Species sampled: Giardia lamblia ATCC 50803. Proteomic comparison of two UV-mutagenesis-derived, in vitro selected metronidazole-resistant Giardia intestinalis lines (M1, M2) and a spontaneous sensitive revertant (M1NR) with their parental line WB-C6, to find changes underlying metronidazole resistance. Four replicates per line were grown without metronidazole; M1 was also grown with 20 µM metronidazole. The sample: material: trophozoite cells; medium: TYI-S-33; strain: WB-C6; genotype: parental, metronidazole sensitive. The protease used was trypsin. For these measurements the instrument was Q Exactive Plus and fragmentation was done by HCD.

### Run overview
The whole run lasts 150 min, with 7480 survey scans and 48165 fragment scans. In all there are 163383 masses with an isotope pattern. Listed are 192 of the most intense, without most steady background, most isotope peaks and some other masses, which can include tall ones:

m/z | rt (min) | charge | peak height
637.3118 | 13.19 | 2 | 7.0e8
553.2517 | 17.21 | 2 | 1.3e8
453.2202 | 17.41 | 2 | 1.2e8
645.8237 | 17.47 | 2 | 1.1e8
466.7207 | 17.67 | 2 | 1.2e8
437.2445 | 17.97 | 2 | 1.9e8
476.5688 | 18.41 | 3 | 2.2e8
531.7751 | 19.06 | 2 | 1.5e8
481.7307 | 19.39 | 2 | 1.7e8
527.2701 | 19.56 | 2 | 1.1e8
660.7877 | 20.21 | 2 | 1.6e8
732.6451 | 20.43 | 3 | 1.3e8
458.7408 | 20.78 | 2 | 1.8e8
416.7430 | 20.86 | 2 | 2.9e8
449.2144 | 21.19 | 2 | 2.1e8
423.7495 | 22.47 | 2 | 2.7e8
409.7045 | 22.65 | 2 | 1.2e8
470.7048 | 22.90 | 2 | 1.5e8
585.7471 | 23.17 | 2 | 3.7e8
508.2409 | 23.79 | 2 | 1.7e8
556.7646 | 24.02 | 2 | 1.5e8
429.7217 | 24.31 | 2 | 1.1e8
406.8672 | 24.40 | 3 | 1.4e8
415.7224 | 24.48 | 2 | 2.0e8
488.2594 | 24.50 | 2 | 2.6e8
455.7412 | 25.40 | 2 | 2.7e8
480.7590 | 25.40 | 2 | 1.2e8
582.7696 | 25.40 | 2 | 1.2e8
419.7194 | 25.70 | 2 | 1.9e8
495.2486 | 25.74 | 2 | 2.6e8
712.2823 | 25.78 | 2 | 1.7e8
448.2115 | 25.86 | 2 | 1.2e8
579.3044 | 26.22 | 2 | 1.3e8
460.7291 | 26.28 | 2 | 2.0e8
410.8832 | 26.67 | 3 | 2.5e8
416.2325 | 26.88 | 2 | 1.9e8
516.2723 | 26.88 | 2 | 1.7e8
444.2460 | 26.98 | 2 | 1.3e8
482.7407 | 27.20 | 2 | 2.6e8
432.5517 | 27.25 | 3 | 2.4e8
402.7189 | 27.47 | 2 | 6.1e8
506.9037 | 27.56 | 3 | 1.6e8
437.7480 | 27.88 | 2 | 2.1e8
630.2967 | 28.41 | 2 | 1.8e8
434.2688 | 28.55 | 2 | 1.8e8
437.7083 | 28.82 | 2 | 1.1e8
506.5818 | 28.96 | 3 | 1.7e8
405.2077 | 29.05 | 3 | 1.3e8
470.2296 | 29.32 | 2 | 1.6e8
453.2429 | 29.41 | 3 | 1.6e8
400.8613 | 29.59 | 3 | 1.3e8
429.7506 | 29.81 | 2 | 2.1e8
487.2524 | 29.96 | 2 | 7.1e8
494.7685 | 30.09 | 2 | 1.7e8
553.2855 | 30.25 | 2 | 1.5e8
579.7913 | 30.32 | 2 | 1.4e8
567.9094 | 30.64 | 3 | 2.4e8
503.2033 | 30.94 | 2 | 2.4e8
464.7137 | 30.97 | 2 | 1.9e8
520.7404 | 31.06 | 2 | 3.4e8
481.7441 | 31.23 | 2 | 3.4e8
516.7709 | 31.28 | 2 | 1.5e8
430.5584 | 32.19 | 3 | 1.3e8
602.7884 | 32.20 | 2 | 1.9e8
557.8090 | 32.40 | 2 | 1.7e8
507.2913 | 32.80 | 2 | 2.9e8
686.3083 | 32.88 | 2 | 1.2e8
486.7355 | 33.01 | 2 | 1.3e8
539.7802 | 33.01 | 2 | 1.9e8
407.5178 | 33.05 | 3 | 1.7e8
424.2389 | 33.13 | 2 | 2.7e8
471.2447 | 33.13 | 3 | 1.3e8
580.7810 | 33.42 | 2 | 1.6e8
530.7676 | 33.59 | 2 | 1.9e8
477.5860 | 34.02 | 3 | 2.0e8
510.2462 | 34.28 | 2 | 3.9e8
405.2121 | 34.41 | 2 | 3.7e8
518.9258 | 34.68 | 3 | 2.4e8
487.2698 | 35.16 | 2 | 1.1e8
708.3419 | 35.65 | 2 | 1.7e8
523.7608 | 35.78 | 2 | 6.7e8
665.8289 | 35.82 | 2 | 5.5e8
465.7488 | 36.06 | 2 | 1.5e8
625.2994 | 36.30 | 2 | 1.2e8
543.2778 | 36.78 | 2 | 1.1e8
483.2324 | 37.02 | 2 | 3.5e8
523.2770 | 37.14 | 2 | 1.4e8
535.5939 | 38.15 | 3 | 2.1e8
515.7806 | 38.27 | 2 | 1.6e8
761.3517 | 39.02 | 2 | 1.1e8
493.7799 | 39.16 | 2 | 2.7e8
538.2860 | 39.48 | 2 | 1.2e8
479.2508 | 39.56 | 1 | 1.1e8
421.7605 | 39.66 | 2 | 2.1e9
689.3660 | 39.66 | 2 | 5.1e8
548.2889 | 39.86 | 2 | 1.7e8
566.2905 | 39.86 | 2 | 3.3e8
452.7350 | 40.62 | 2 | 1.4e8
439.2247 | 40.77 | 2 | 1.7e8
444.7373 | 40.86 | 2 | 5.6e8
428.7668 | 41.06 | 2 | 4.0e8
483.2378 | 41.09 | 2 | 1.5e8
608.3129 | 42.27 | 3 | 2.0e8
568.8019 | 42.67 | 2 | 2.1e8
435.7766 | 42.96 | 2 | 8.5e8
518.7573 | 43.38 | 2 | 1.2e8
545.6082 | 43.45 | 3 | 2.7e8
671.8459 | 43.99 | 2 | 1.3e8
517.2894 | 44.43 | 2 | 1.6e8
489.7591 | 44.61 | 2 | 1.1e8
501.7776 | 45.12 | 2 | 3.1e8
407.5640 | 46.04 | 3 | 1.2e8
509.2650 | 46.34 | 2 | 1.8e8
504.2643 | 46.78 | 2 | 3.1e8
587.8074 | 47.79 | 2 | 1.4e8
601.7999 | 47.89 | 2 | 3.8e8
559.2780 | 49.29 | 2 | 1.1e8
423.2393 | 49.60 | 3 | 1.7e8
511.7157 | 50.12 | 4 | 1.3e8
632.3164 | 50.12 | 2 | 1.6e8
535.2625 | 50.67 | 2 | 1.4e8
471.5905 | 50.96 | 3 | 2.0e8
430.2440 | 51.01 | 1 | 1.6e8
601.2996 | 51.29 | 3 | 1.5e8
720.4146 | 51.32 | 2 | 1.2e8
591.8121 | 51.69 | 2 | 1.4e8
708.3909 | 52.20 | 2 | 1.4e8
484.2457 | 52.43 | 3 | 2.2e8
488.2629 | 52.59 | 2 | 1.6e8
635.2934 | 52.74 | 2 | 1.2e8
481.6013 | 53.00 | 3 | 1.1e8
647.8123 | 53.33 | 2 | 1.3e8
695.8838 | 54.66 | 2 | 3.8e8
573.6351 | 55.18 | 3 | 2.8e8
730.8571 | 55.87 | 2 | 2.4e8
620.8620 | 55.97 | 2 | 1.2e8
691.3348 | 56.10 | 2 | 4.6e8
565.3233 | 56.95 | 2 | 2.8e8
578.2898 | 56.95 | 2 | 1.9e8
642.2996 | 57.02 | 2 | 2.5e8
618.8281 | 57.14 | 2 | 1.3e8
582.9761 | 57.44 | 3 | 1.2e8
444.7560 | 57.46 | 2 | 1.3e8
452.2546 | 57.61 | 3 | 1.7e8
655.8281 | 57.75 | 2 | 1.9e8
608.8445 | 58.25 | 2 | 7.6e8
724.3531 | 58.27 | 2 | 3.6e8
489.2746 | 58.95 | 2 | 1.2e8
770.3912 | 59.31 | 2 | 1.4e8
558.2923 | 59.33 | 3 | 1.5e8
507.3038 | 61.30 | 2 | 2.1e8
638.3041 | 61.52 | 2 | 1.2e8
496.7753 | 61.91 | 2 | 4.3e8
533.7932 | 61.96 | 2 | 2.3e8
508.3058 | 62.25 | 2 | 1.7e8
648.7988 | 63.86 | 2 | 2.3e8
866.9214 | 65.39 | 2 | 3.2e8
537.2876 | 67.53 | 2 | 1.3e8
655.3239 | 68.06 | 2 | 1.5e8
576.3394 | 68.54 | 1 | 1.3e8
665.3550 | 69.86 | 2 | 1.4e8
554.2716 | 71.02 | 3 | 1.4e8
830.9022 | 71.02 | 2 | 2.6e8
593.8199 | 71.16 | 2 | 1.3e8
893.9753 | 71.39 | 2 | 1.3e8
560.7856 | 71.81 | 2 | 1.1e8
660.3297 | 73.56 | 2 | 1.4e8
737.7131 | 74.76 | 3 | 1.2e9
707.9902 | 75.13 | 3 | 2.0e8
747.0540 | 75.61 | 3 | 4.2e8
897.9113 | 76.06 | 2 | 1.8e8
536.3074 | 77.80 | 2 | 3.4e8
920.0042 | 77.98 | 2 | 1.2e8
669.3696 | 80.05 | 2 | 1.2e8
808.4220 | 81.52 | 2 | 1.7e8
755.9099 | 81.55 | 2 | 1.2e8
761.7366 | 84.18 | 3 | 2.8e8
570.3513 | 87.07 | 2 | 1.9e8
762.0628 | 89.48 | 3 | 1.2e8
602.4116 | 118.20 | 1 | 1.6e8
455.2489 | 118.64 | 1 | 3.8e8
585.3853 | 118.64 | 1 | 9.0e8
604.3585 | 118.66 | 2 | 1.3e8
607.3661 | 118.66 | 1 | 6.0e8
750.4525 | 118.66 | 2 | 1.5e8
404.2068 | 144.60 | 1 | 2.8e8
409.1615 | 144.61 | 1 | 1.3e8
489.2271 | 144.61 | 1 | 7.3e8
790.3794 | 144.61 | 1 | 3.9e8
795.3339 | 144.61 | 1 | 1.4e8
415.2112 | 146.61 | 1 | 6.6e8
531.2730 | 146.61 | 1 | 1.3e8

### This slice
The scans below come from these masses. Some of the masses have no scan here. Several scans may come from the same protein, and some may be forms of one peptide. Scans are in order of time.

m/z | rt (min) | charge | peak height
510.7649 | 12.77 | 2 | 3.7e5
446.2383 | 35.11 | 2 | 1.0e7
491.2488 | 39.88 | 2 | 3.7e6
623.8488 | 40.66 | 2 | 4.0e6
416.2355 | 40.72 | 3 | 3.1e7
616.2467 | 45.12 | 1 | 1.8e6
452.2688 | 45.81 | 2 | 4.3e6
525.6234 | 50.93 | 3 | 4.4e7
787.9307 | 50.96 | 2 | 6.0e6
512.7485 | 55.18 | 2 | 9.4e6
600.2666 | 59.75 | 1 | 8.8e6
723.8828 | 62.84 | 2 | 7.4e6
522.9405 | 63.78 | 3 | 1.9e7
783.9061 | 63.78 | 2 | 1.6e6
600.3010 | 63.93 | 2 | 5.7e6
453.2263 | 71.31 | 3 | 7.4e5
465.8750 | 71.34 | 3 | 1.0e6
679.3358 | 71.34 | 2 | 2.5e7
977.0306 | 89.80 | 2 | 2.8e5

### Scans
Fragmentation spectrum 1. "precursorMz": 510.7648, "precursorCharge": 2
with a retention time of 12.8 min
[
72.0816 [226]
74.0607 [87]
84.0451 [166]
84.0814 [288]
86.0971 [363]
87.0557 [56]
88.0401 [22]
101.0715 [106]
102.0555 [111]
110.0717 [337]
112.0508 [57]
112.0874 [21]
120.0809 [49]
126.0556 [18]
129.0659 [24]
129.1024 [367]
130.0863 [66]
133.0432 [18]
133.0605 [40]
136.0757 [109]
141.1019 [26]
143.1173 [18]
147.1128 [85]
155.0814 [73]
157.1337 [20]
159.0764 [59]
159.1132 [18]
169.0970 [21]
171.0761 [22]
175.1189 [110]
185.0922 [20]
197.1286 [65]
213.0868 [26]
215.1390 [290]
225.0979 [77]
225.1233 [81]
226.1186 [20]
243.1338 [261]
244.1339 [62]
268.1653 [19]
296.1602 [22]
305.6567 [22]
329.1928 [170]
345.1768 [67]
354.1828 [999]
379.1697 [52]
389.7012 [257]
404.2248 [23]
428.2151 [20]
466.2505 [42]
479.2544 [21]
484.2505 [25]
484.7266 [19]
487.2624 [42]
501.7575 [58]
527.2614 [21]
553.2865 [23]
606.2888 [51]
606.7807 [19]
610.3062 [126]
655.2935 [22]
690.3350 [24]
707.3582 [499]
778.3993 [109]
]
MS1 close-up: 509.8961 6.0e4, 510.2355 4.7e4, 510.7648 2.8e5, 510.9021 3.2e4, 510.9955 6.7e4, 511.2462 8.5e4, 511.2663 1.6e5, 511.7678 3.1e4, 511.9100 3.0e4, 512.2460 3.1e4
Annotated peaks: 84.05 [immonium E-H2O]; 86.10 [immonium L/I]; 102.06 [a1]; 110.07 [immonium H]; 112.09 [immonium R-NH3]; 141.10 [int(AP-CO)]; 155.08 [int(PG)]; 169.10 [int(AP)]; 175.12 [y1]; 215.14 [a2]; 225.10 [int(SH)]; 225.12 [b2-H2O]; 226.12 [int(APG)]; 243.13 [b2]; 296.16 [b3-H2O]; 305.66 [y6²⁺]; 329.19 [y3]; 345.18 [y7-H2O²⁺]; 354.18 [y7²⁺]; 379.17 [int(PGSH)]; 389.70 [y8²⁺]; 466.25 [y4]; 501.76 [p-H2O²⁺]; 553.29 [y5]; 610.31 [y6]; 690.34 [y7-NH3]; 707.36 [y7]; 778.40 [y8]
Top candidate: ELAPGSHPGR
Match confidence: firm

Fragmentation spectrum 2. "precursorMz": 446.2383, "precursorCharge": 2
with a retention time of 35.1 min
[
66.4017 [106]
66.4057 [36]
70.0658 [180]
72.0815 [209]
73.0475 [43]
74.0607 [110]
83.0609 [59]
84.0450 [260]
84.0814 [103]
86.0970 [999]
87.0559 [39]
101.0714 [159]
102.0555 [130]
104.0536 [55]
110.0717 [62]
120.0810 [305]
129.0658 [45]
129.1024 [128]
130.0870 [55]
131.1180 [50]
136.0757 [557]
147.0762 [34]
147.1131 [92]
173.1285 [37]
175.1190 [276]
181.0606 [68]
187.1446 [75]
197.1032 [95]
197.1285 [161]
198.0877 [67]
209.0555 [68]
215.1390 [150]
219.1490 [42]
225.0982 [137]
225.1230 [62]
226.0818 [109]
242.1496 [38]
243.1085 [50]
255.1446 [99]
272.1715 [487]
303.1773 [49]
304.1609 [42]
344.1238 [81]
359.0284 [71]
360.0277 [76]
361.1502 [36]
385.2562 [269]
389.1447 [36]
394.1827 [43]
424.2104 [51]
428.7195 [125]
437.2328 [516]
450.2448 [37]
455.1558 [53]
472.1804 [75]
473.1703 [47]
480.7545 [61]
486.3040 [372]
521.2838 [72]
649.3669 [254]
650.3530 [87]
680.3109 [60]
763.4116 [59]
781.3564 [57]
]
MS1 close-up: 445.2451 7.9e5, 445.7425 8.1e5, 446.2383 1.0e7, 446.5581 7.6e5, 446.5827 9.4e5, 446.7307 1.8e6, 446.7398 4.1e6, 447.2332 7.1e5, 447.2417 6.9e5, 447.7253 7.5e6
Annotated peaks: 70.07 [immonium P]; 74.06 [immonium T]; 84.05 [immonium Q-NH3]; 86.10 [immonium L/I]; 87.06 [immonium N]; 101.07 [a1]; 136.08 [immonium Y]; 175.12 [y1]; 187.14 [int(TL-CO)]; 197.13 [int(TL-H2O)]; 215.14 [int(TL)]; 225.10 [b2-H2O]; 226.08 [b2-NH3]; 243.11 [b2]; 255.14 [y2-NH3]; 272.17 [y2]; 385.26 [y3]; 389.14 [b3-NH3]; 437.23 [p-H2O²⁺]; 486.30 [y4]; 649.37 [y5]; 763.41 [y6]
Top candidate: QNYTLPR
Match confidence: firm

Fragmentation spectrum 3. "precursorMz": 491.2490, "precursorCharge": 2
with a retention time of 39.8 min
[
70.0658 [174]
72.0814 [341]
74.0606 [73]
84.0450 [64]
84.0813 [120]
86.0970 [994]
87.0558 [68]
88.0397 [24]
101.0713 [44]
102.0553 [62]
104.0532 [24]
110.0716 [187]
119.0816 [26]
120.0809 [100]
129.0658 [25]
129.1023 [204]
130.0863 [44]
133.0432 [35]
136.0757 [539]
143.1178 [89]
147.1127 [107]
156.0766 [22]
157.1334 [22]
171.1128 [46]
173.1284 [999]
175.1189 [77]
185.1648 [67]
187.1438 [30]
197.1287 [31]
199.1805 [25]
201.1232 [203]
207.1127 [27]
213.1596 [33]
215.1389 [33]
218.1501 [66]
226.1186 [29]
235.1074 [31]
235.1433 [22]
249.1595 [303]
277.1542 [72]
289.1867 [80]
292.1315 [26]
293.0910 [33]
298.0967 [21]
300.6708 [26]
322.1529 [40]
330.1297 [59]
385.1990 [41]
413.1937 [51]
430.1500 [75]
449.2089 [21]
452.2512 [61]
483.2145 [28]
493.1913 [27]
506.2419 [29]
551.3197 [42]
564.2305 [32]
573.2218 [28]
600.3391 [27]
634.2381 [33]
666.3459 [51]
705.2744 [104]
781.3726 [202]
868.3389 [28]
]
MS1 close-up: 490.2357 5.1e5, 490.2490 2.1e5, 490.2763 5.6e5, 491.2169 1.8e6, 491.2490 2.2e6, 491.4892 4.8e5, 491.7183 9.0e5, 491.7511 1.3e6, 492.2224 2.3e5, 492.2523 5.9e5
Annotated peaks: 72.08 [immonium V]; 84.08 [immonium K-NH3]; 86.10 [immonium L/I]; 88.04 [immonium D]; 129.10 [y1-H2O]; 130.09 [y1-NH3]; 136.08 [immonium Y]; 147.11 [y1]; 173.13 [a2]; 201.12 [b2]; 207.11 [int(YA-CO)]; 218.15 [y2]; 235.11 [int(YA)]; 289.19 [y3]; 330.13 [int(DDV)]; 452.25 [y4]; 493.19 [int(DDVY)]; 551.32 [y5]; 666.35 [y6]; 781.37 [y7]
Top candidate: SLDDVYAAK
Match confidence: firm

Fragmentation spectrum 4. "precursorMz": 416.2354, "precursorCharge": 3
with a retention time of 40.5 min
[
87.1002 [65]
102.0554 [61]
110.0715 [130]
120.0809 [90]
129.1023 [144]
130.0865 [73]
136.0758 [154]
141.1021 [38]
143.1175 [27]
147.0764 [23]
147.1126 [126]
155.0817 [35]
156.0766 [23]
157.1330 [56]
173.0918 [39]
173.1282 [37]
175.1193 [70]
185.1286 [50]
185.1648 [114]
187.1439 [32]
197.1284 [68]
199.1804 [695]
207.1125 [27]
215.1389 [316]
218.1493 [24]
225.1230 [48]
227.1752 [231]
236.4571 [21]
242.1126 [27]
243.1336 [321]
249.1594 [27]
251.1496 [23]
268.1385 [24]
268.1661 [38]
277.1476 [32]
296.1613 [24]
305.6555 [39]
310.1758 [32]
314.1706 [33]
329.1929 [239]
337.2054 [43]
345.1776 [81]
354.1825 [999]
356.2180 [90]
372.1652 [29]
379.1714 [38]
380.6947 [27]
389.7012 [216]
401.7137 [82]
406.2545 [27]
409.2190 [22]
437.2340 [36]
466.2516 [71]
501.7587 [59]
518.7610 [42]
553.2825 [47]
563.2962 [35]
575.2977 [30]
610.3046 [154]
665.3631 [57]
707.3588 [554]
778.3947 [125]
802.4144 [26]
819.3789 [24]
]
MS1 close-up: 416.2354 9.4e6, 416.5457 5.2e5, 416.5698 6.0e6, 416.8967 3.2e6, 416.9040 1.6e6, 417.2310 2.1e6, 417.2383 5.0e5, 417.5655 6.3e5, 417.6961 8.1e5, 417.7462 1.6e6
Relative to scan 1, the neutral mass is about 226.17 Da heavier. Shared peaks include that scan's y4, y5, y6, y6²⁺, y7, y7²⁺, y8 and y8²⁺.
Annotated peaks: 102.06 [immonium E]; 110.07 [immonium H]; 155.08 [int(PG)]; 157.13 [int(LA-CO)]; 175.12 [y1]; 185.13 [int(LA)]; 199.18 [a2]; 215.14 [int(LE-CO)]; 225.12 [int(LE-H2O)]; 227.18 [b2]; 242.11 [int(PGS)]; 243.13 [int(LE)]; 268.14 [y5-H2O²⁺]; 277.15 [y5²⁺]; 296.16 [int(ELA-H2O)]; 305.66 [y6²⁺]; 314.17 [int(ELA)]; 329.19 [y3]; 345.18 [y7-H2O²⁺]; 354.18 [y7²⁺]; 356.22 [b3]; 379.17 [int(PGSH)]; 380.69 [y8-H2O²⁺]; 389.70 [y8²⁺]; 437.23 [y9-H2O²⁺]; 466.25 [y4]; 501.76 [y10-H2O²⁺]; 553.28 [y5]; 610.30 [y6]; 707.36 [y7]; 778.39 [y8]
Top candidate: LLELAPGSHPGR
Match confidence: firm

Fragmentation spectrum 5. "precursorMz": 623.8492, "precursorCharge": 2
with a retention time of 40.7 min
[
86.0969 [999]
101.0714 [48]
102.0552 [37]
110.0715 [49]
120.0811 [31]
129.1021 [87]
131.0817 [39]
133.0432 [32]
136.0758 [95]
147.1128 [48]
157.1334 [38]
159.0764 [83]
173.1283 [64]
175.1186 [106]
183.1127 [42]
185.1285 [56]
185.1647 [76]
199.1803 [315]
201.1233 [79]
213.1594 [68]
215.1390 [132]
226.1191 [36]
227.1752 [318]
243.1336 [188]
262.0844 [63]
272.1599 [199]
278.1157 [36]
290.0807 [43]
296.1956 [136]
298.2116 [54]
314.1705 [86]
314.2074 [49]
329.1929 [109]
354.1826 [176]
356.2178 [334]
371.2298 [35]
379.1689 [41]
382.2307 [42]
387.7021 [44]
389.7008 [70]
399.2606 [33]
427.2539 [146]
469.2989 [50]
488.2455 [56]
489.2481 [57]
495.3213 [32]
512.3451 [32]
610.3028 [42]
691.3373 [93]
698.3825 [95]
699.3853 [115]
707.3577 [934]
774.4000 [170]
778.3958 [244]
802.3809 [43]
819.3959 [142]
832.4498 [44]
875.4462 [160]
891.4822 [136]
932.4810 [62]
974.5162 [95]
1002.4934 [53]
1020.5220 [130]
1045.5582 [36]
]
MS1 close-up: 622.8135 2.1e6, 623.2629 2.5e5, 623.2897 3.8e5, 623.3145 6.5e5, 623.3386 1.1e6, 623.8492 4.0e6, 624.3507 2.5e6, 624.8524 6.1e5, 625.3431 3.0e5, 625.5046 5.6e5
The same neutral mass as scan 4, at another charge and at about the same time. Shared peaks include that scan's b3, y1, y3, y6, y7, y7²⁺, y8 and y8²⁺.
Annotated peaks: 86.10 [immonium L/I]; 102.06 [immonium E]; 110.07 [immonium H]; 157.13 [int(LA-CO)]; 175.12 [y1]; 185.13 [int(LA)]; 199.18 [a2]; 215.14 [int(LE-CO)]; 226.12 [int(APG)]; 227.18 [b2]; 243.13 [int(LE)]; 314.17 [int(ELA)]; 329.19 [y3]; 354.18 [y7²⁺]; 356.22 [b3]; 379.17 [int(PGSH)]; 389.70 [y8²⁺]; 427.25 [int(LELA)]; 469.30 [b4]; 610.30 [y6]; 707.36 [y7]; 778.40 [y8]; 891.48 [y9]; 1020.52 [y10]
Top candidate: LLELAPGSHPGR
Match confidence: firm

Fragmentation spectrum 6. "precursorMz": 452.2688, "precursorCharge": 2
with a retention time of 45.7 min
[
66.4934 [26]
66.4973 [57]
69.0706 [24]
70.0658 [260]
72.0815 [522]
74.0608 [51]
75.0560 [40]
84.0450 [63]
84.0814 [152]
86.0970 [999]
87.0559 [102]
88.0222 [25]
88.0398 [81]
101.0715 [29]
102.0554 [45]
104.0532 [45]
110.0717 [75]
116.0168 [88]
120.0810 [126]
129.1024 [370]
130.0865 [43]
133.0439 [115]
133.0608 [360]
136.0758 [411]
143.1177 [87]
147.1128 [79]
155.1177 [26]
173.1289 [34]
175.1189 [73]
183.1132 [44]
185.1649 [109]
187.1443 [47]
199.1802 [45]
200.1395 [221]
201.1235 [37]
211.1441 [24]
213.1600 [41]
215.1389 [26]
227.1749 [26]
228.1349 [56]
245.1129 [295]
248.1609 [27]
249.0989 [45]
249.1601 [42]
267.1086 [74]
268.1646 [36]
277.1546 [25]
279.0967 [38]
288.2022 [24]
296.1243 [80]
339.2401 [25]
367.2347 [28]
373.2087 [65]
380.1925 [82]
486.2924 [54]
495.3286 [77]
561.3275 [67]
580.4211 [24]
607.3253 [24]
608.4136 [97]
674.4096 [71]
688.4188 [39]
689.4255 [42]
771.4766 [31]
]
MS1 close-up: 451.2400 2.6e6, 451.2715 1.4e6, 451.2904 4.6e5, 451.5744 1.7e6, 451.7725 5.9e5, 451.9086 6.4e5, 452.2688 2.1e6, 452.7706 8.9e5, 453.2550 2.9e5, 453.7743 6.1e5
Annotated peaks: no ion series assigned
Top candidate: not identified

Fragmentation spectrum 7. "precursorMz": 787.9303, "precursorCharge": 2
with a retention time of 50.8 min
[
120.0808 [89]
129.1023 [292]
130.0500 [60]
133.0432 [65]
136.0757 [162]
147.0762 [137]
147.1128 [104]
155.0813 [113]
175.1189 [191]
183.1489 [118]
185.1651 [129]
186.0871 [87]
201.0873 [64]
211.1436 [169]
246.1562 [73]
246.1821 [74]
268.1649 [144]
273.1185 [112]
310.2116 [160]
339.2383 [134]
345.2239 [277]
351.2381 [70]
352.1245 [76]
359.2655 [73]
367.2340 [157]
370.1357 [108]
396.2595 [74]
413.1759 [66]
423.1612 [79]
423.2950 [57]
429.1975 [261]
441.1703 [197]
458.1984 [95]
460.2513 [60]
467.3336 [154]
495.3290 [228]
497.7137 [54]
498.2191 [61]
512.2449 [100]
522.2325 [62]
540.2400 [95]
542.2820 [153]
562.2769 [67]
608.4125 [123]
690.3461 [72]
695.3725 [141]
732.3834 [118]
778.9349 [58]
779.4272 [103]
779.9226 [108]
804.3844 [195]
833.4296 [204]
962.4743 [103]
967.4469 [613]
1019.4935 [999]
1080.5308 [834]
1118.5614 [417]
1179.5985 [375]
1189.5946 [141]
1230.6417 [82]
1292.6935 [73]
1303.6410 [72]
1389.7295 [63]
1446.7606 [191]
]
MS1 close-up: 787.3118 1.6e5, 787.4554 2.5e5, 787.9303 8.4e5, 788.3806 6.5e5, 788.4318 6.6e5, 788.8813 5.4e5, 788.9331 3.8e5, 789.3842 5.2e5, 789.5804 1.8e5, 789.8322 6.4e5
Annotated peaks: 136.08 [immonium Y]; 175.12 [y1]; 246.16 [y2]; 268.16 [int(GPL)]; 310.21 [int(PLV)]; 345.22 [y3]; 367.23 [int(GPLV)]; 396.26 [b4]; 423.30 [int(PLVI)]; 460.25 [y4]; 467.33 [a5]; 495.33 [b5]; 608.41 [b6]; 690.35 [y6]; 695.37 [y12²⁺]; 804.38 [y7]; 967.45 [y8]; 1080.53 [y9]; 1179.60 [y10]; 1230.64 [b11]; 1292.69 [y11]; 1389.73 [y12]; 1446.76 [y13]
Top candidate: KGPLVIYNTEDVAR
Match confidence: firm

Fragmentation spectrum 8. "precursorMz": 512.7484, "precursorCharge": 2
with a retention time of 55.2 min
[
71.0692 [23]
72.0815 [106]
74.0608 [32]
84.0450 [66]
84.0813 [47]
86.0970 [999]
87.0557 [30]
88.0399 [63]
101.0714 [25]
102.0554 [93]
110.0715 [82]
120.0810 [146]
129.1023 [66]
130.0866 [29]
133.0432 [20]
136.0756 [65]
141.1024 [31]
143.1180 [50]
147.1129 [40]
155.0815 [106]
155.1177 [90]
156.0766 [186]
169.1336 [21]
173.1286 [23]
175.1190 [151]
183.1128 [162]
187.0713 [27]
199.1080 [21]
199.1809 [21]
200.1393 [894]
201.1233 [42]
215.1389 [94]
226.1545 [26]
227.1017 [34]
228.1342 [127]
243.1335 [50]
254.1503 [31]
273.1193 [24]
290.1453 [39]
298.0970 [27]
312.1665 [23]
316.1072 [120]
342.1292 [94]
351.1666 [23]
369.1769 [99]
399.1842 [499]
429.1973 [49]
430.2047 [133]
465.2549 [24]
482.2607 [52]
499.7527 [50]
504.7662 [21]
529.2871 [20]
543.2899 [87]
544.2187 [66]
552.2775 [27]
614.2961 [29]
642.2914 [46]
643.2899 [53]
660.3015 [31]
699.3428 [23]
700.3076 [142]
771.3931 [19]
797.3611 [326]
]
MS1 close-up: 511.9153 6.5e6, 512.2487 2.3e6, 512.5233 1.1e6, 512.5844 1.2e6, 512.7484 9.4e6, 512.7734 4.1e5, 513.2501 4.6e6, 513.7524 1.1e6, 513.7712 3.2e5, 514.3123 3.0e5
Annotated peaks: 72.08 [immonium V]; 86.10 [immonium L/I]; 87.06 [a1]; 88.04 [immonium D]; 110.07 [immonium H]; 133.04 [immonium C(cam)]; 155.08 [int(PG)]; 156.08 [y1]; 200.14 [a2]; 228.13 [b2]; 254.15 [int(PGV)]; 298.10 [y2-H2O]; 316.11 [y2]; 369.18 [int(PGVD)]; 399.18 [y7²⁺]; 482.26 [int(PGVDL)]; 544.22 [y4]; 642.29 [int(PGVDLC[Carbamidomethyl])]; 643.29 [y5]; 700.31 [y6]; 797.36 [y7]
Top candidate: NLPGVDLC[Carbamidomethyl]H
Match confidence: tentative
Other contenders: NIPGVDLC[Carbamidomethyl]H, tentative
Leucine and isoleucine cannot be told apart here.

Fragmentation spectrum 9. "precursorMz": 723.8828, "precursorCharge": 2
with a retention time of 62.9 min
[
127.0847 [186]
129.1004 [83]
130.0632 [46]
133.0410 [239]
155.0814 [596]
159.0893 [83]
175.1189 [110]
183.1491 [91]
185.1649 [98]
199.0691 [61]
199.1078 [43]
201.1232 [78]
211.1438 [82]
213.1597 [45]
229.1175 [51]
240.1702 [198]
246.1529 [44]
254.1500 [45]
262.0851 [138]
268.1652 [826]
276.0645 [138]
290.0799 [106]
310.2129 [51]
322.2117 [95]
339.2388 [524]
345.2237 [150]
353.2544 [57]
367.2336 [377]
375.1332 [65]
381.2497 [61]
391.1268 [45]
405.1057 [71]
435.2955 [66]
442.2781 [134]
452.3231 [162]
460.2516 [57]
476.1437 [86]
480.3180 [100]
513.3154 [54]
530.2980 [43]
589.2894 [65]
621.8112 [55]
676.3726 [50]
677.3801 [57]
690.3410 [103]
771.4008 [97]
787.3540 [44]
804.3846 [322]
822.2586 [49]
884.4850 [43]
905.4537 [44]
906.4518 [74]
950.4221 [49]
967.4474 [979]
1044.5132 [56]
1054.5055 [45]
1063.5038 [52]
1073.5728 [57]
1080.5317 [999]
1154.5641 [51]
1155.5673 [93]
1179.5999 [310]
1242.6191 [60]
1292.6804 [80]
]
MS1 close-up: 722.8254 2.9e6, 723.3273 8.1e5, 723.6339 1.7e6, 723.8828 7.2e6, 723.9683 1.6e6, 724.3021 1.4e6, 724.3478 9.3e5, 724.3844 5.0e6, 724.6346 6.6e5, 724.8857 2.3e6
Against scan 7, the neutral mass is about 128.10 Da lighter. The peaks in common include scan 7's y3, y4, y6, y7, y8, y9, y10 and y11. Shifted by that mass: scan 7's b4 to 268.17 (b3 here), b5 to 367.23 (b4 here), b6 to 480.32 (b5 here).
Annotated peaks: 127.08 [a2]; 155.08 [b2]; 175.12 [y1]; 183.15 [int(PL-CO)]; 185.16 [int(LV-CO)]; 211.14 [int(PL)]; 213.16 [int(LV)]; 240.17 [a3]; 246.15 [y2]; 268.17 [b3]; 310.21 [int(PLV)]; 339.24 [a4]; 345.22 [y3]; 367.23 [b4]; 452.32 [a5]; 460.25 [y4]; 480.32 [b5]; 589.29 [y5]; 690.34 [y6]; 787.35 [y7-NH3]; 804.38 [y7]; 950.42 [y8-NH3]; 967.45 [y8]; 1063.50 [y9-NH3]; 1080.53 [y9]; 1179.60 [y10]; 1292.68 [y11]
Top candidate: GPLVIYNTEDVAR
Match confidence: firm

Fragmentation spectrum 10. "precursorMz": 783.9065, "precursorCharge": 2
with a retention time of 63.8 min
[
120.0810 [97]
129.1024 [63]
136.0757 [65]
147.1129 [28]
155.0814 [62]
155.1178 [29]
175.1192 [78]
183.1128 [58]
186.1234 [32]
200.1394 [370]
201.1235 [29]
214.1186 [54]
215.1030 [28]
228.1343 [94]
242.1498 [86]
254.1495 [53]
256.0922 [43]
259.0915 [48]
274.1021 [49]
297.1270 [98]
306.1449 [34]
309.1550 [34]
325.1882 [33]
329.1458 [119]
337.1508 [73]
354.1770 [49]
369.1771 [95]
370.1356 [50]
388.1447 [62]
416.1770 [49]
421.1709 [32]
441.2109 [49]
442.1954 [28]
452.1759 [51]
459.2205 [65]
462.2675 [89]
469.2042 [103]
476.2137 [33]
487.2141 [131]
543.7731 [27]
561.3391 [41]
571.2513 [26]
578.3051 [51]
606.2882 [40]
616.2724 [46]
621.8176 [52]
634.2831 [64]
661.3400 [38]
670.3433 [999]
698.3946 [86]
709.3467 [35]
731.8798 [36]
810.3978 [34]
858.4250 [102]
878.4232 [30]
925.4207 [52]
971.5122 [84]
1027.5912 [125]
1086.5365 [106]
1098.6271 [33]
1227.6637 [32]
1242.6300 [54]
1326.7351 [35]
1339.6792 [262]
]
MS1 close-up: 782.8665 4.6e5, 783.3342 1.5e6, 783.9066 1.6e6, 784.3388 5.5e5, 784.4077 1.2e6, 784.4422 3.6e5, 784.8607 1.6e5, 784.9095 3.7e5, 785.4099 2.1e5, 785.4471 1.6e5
Annotated peaks: 155.08 [int(PG)]; 175.12 [y1]; 183.11 [int(SI-H2O)]; 200.14 [a2]; 201.12 [int(SI)]; 215.10 [int(VD)]; 228.13 [b2]; 254.15 [int(PGV)]; 325.19 [b3]; 369.18 [int(PGVD)]; 462.27 [y4]; 543.77 [y9²⁺]; 561.34 [y5]; 621.82 [y11²⁺]; 661.34 [y12-H2O²⁺]; 670.34 [y12²⁺]; 698.39 [y6]; 858.43 [y7]; 971.51 [y8]; 1086.54 [y9]; 1242.63 [y11]; 1339.68 [y12]
Top candidate: NLPGVDLC[Carbamidomethyl]HVSSIR
Match confidence: tentative
Other contenders: NIPGVDLC[Carbamidomethyl]HVSSIR, tentative
Leucine and isoleucine cannot be told apart here.

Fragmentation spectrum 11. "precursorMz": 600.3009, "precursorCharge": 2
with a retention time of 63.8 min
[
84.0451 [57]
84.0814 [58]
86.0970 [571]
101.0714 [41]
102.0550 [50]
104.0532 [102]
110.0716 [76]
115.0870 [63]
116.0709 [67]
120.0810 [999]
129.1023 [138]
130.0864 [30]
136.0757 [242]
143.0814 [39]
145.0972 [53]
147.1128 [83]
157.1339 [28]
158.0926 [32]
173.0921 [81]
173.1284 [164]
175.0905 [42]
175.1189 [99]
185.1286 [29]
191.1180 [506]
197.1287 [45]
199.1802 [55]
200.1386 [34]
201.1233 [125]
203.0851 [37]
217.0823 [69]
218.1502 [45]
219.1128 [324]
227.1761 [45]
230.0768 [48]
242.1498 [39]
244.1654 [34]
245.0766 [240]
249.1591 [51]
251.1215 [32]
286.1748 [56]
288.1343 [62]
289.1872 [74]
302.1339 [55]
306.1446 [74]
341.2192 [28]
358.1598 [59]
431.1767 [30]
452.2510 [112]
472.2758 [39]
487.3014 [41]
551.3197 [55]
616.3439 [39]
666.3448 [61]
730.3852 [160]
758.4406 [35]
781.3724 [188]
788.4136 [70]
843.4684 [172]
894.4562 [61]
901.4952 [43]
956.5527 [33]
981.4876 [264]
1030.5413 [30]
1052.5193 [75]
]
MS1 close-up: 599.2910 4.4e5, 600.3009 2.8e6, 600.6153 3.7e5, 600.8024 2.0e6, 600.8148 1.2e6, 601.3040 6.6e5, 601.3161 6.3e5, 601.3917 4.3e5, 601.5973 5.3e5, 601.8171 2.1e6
Compared with scan 3, this peptide measures about 218.10 Da heavier. Shared peaks include that scan's y1, y2, y3, y4, y5, y6 and y7.
Annotated peaks: 84.08 [immonium K-NH3]; 86.10 [immonium L/I]; 115.09 [int(AA-CO)]; 120.08 [immonium F]; 129.10 [y1-H2O]; 130.09 [y1-NH3]; 136.08 [immonium Y]; 143.08 [int(AA)]; 147.11 [y1]; 191.12 [a2]; 200.14 [y2-H2O]; 201.12 [y2-NH3]; 218.15 [y2]; 219.11 [b2]; 288.13 [b3-H2O]; 289.19 [y3]; 306.14 [b3]; 431.18 [int(SLDD)]; 452.25 [y4]; 551.32 [y5]; 666.34 [y6]; 781.37 [y7]; 894.46 [y8]; 981.49 [y9]; 1052.52 [y10]
Top candidate: FASLDDVYAAK
Match confidence: firm

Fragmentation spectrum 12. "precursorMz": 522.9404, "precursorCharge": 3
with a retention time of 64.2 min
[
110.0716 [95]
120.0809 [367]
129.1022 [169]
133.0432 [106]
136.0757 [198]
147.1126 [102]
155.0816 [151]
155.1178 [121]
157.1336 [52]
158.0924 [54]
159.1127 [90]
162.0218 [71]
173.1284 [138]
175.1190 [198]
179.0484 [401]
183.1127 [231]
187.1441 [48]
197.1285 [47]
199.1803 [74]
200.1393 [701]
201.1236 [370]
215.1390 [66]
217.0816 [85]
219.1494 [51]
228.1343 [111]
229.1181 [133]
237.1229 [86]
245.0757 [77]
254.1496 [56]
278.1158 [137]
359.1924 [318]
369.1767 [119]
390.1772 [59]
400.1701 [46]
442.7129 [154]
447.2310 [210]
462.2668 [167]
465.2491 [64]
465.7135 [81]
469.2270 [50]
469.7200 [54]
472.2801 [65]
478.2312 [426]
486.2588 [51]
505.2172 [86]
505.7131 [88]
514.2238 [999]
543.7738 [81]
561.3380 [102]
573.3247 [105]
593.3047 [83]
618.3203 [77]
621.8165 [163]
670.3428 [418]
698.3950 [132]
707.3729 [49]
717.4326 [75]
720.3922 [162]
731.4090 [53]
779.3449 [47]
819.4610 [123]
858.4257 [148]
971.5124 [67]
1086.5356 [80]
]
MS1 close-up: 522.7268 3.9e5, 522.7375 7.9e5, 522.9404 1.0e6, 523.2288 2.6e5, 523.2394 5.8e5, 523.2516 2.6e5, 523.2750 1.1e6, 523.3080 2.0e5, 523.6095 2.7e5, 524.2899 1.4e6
Annotated peaks: 110.07 [immonium H]; 133.04 [immonium C(cam)]; 158.09 [y1-NH3]; 175.12 [y1]; 200.14 [a2]; 228.13 [b2]; 254.15 [int(PGV)]; 369.18 [int(PGVD)]; 447.23 [y12³⁺]; 462.27 [y4]; 486.26 [y8²⁺]; 543.77 [y9²⁺]; 561.34 [y5]; 593.30 [y10²⁺]; 621.82 [y11²⁺]; 670.34 [y12²⁺]; 698.40 [y6]; 858.43 [y7]; 971.51 [y8]; 1086.54 [y9]
Top candidate: NLPGVDLC[Carbamidomethyl]HVSSIR
Match confidence: tentative
Other contenders: NIPGVDLC[Carbamidomethyl]HVSSIR, tentative
Leucine and isoleucine cannot be told apart here.

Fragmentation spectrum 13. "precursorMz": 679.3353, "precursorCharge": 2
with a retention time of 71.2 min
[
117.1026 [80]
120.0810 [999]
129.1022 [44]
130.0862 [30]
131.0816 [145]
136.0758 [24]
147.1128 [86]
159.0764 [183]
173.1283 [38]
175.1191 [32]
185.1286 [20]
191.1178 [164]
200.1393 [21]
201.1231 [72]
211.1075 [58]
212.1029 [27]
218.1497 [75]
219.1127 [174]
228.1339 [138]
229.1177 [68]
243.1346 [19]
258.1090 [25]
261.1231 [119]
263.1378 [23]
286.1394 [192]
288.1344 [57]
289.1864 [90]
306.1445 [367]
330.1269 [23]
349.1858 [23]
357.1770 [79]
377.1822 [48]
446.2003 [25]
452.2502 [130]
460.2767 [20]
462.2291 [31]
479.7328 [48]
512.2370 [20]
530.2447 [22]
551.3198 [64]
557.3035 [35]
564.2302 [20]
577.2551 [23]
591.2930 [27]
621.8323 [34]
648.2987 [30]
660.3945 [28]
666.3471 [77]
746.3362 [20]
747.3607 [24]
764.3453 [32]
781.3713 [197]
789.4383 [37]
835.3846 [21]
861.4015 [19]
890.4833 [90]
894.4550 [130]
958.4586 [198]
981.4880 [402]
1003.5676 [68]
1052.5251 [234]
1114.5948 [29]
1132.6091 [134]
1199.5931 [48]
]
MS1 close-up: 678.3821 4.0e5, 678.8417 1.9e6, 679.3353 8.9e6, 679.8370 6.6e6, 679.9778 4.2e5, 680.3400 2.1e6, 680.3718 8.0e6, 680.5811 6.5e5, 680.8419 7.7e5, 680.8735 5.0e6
Against scan 11, this peptide measures about 158.07 Da heavier. Recurring here: scan 11's y3, y4, y5, y6, y7, y8, y9 and y10. Moved by the same mass: scan 11's b2 to 377.18 (b4 here).
Annotated peaks: 120.08 [immonium F]; 129.10 [y1-H2O]; 130.09 [y1-NH3]; 131.08 [a2]; 136.08 [immonium Y]; 147.11 [y1]; 159.08 [b2]; 191.12 [int(AF-CO)]; 200.14 [y2-H2O]; 201.12 [y2-NH3]; 218.15 [y2]; 219.11 [int(AF)]; 263.14 [int(VY)]; 288.13 [b3-H2O]; 289.19 [y3]; 306.14 [b3]; 330.13 [int(DDV)]; 349.19 [a4]; 377.18 [b4]; 446.20 [b5-H2O]; 452.25 [y4]; 551.32 [y5]; 591.29 [y11-H2O²⁺]; 666.35 [y6]; 764.35 [y7-NH3]; 781.37 [y7]; 894.46 [y8]; 981.49 [y9]; 1052.53 [y10]; 1199.59 [y11]
Top candidate: SAFASLDDVYAAK
Match confidence: firm
Likely also present: DLGLPNVADATDR, charge 2, m/z 678.84; its peaks: 175.12 [y1]; 229.12 [b2]; 286.14 [b3]; 462.23 [y4]; 577.26 [y5]; 648.30 [y6]; 747.36 [y7]; 861.40 [y8]; 958.46 [y9]

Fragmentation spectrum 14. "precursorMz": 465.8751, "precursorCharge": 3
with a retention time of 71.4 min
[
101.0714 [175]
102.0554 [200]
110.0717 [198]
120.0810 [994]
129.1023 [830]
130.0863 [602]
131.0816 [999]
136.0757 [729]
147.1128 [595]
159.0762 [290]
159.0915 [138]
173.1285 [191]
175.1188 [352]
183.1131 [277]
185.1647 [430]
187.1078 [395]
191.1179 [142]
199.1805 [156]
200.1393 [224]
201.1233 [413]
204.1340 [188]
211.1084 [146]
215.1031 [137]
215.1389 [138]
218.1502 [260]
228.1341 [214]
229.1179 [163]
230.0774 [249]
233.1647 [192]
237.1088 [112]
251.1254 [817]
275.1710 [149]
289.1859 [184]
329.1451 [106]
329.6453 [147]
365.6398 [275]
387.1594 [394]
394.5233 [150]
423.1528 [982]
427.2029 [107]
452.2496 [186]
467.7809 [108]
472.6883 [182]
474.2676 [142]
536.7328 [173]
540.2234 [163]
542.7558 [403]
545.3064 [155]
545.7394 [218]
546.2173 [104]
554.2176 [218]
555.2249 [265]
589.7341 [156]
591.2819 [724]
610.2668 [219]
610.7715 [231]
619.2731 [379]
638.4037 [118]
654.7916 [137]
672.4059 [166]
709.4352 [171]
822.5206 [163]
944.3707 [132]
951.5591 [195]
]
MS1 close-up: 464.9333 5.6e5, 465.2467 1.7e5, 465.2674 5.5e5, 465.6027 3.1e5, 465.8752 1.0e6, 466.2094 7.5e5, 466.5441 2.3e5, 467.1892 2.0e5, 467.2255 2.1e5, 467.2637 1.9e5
Against scan 13, this peptide measures about 37.95 Da heavier. The peaks in common include scan 13's b2, y1, y2, y3 and y4.
Annotated peaks: 120.08 [immonium F]; 129.10 [y1-H2O]; 130.09 [y1-NH3]; 131.08 [a2]; 136.08 [immonium Y]; 147.11 [y1]; 159.08 [b2]; 200.14 [y2-H2O]; 201.12 [y2-NH3]; 218.15 [y2]; 289.19 [y3]; 452.25 [y4]; 536.73 [y10-H2O²⁺]; 545.74 [y10²⁺]; 610.27 [y11-H2O²⁺]; 610.77 [y11-H2O²⁺ iso1]; 619.27 [y11²⁺]; 654.79 [y12²⁺]; 944.37 [b9]
Top candidate: SAFASLDDVYAAK + a calcium ion in place of two protons (+37.947 Da) (site open)
Match confidence: good

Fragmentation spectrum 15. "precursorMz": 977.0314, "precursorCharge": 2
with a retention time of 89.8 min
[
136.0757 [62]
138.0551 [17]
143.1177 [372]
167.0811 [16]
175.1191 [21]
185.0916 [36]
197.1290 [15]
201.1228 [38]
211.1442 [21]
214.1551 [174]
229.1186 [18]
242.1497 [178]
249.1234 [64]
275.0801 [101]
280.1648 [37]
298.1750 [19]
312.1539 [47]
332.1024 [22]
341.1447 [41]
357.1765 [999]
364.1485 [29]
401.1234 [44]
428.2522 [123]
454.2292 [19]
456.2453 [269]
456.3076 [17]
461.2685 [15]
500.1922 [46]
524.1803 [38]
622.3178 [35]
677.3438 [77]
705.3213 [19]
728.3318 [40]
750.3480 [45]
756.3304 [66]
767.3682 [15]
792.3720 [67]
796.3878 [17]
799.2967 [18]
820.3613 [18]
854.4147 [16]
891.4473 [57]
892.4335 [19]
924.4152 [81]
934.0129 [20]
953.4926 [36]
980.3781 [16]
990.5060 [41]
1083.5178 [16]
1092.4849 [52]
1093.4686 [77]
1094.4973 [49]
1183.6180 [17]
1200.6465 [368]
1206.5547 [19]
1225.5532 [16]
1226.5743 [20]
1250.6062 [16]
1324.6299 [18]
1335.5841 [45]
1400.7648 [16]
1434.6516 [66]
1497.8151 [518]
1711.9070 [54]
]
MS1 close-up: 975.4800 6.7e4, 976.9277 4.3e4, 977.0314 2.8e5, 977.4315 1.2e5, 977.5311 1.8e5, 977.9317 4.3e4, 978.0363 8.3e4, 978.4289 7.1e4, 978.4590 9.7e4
Annotated peaks: 143.12 [a1]; 167.08 [int(PS-H2O)]; 185.09 [int(PS)]; 197.13 [int(VP)]; 201.12 [int(SI)]; 211.14 [int(IP)]; 214.16 [a2]; 242.15 [b2]; 280.16 [int(PSI-H2O)]; 298.18 [int(PSI)]; 312.15 [int(DVP)]; 357.18 [b3]; 428.25 [a4]; 456.25 [b4]; 461.27 [y4]; 622.32 [b6-H2O]; 677.34 [y6]; 792.37 [y7]; 891.45 [y8]; 990.51 [y9]; 1183.62 [y11-NH3]; 1200.65 [y11]; 1400.76 [y13]; 1497.82 [y14]; 1711.91 [y16]
Top candidate: [Carbamidomethyl]-IADVPSIPLVVDTDNVTK
Match confidence: fair

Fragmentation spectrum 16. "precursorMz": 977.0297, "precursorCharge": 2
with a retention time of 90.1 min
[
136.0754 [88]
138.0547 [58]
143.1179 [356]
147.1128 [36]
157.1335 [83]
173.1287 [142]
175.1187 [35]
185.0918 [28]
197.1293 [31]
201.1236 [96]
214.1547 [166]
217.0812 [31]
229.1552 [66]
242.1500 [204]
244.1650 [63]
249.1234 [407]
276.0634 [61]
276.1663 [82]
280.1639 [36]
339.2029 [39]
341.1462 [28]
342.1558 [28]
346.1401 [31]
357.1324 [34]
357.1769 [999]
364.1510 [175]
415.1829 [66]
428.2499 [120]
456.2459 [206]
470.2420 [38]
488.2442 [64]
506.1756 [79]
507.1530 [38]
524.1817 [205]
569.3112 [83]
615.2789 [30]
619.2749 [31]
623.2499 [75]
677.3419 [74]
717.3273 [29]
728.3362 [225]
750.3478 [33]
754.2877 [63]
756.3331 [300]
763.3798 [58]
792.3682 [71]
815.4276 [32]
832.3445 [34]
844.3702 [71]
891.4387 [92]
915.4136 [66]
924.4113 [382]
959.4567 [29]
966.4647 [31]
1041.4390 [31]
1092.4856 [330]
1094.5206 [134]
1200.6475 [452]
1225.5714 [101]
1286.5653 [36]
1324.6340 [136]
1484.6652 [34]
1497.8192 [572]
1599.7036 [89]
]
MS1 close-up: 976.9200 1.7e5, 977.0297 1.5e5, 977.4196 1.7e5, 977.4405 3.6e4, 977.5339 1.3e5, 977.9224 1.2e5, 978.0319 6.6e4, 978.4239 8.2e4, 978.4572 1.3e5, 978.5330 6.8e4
Annotated peaks: 143.12 [a1]; 147.11 [y1]; 173.13 [int(SI-CO)]; 185.09 [int(PS)]; 197.13 [int(VP)]; 201.12 [int(SI)]; 214.15 [a2]; 217.08 [int(DT)]; 242.15 [b2]; 357.18 [b3]; 428.25 [a4]; 456.25 [b4]; 677.34 [y6]; 792.37 [y7]; 891.44 [y8]; 1200.65 [y11]; 1497.82 [y14]
Top candidate: [Carbamidomethyl]-IADVPSIPLVVDTDNVTK
Match confidence: tentative

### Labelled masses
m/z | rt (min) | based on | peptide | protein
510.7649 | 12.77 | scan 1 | ELAPGSHPGR | Large ribosomal subunit protein uL4 (A8B7H8)
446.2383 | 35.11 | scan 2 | QNYTLPR | Large ribosomal subunit protein uL4 (A8B7H8)
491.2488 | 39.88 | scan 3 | SLDDVYAAK | Large ribosomal subunit protein uL4 (A8B7H8)
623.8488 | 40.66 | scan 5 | LLELAPGSHPGR | Large ribosomal subunit protein uL4 (A8B7H8)
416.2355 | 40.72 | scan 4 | LLELAPGSHPGR | Large ribosomal subunit protein uL4 (A8B7H8)
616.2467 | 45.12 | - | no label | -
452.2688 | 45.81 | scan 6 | no label | -
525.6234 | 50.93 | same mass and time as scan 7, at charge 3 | KGPLVIYNTEDVAR | Large ribosomal subunit protein uL4 (A8B7H8)
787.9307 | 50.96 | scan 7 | KGPLVIYNTEDVAR | Large ribosomal subunit protein uL4 (A8B7H8)
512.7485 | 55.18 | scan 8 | NLPGVDLC[Carbamidomethyl]H (I or L uncertain) | Large ribosomal subunit protein uL4 (A8B7H8)
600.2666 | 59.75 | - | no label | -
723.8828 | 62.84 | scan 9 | GPLVIYNTEDVAR | Large ribosomal subunit protein uL4 (A8B7H8)
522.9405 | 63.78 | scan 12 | NLPGVDLC[Carbamidomethyl]HVSSIR (I or L uncertain) | Large ribosomal subunit protein uL4 (A8B7H8)
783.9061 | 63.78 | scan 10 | NLPGVDLC[Carbamidomethyl]HVSSIR (I or L uncertain) | Large ribosomal subunit protein uL4 (A8B7H8)
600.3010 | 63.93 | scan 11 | FASLDDVYAAK | Large ribosomal subunit protein uL4 (A8B7H8)
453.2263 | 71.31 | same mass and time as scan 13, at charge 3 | SAFASLDDVYAAK | Large ribosomal subunit protein uL4 (A8B7H8)
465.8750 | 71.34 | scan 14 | SAFASLDDVYAAK plus a calcium ion in place of two protons (+37.947 Da), site not determined | Large ribosomal subunit protein uL4 (A8B7H8)
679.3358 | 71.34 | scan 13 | SAFASLDDVYAAK | Large ribosomal subunit protein uL4 (A8B7H8)
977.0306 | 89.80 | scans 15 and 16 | [Carbamidomethyl]-IADVPSIPLVVDTDNVTK (uncertain) | Large ribosomal subunit protein uL4 (A8B7H8), if the peptide is right

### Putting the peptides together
- Scans 1, 2, 3, 4, 5, 7, 8, 9, 10, 11, 12, 13 and 14: 10 peptides of Large ribosomal subunit protein uL4 (GL50803_0017547, A8B7H8). These scans cover residues 193-206, 210-235 and 242-261 of its 316 residues. Scans 15 and 16 may belong here too.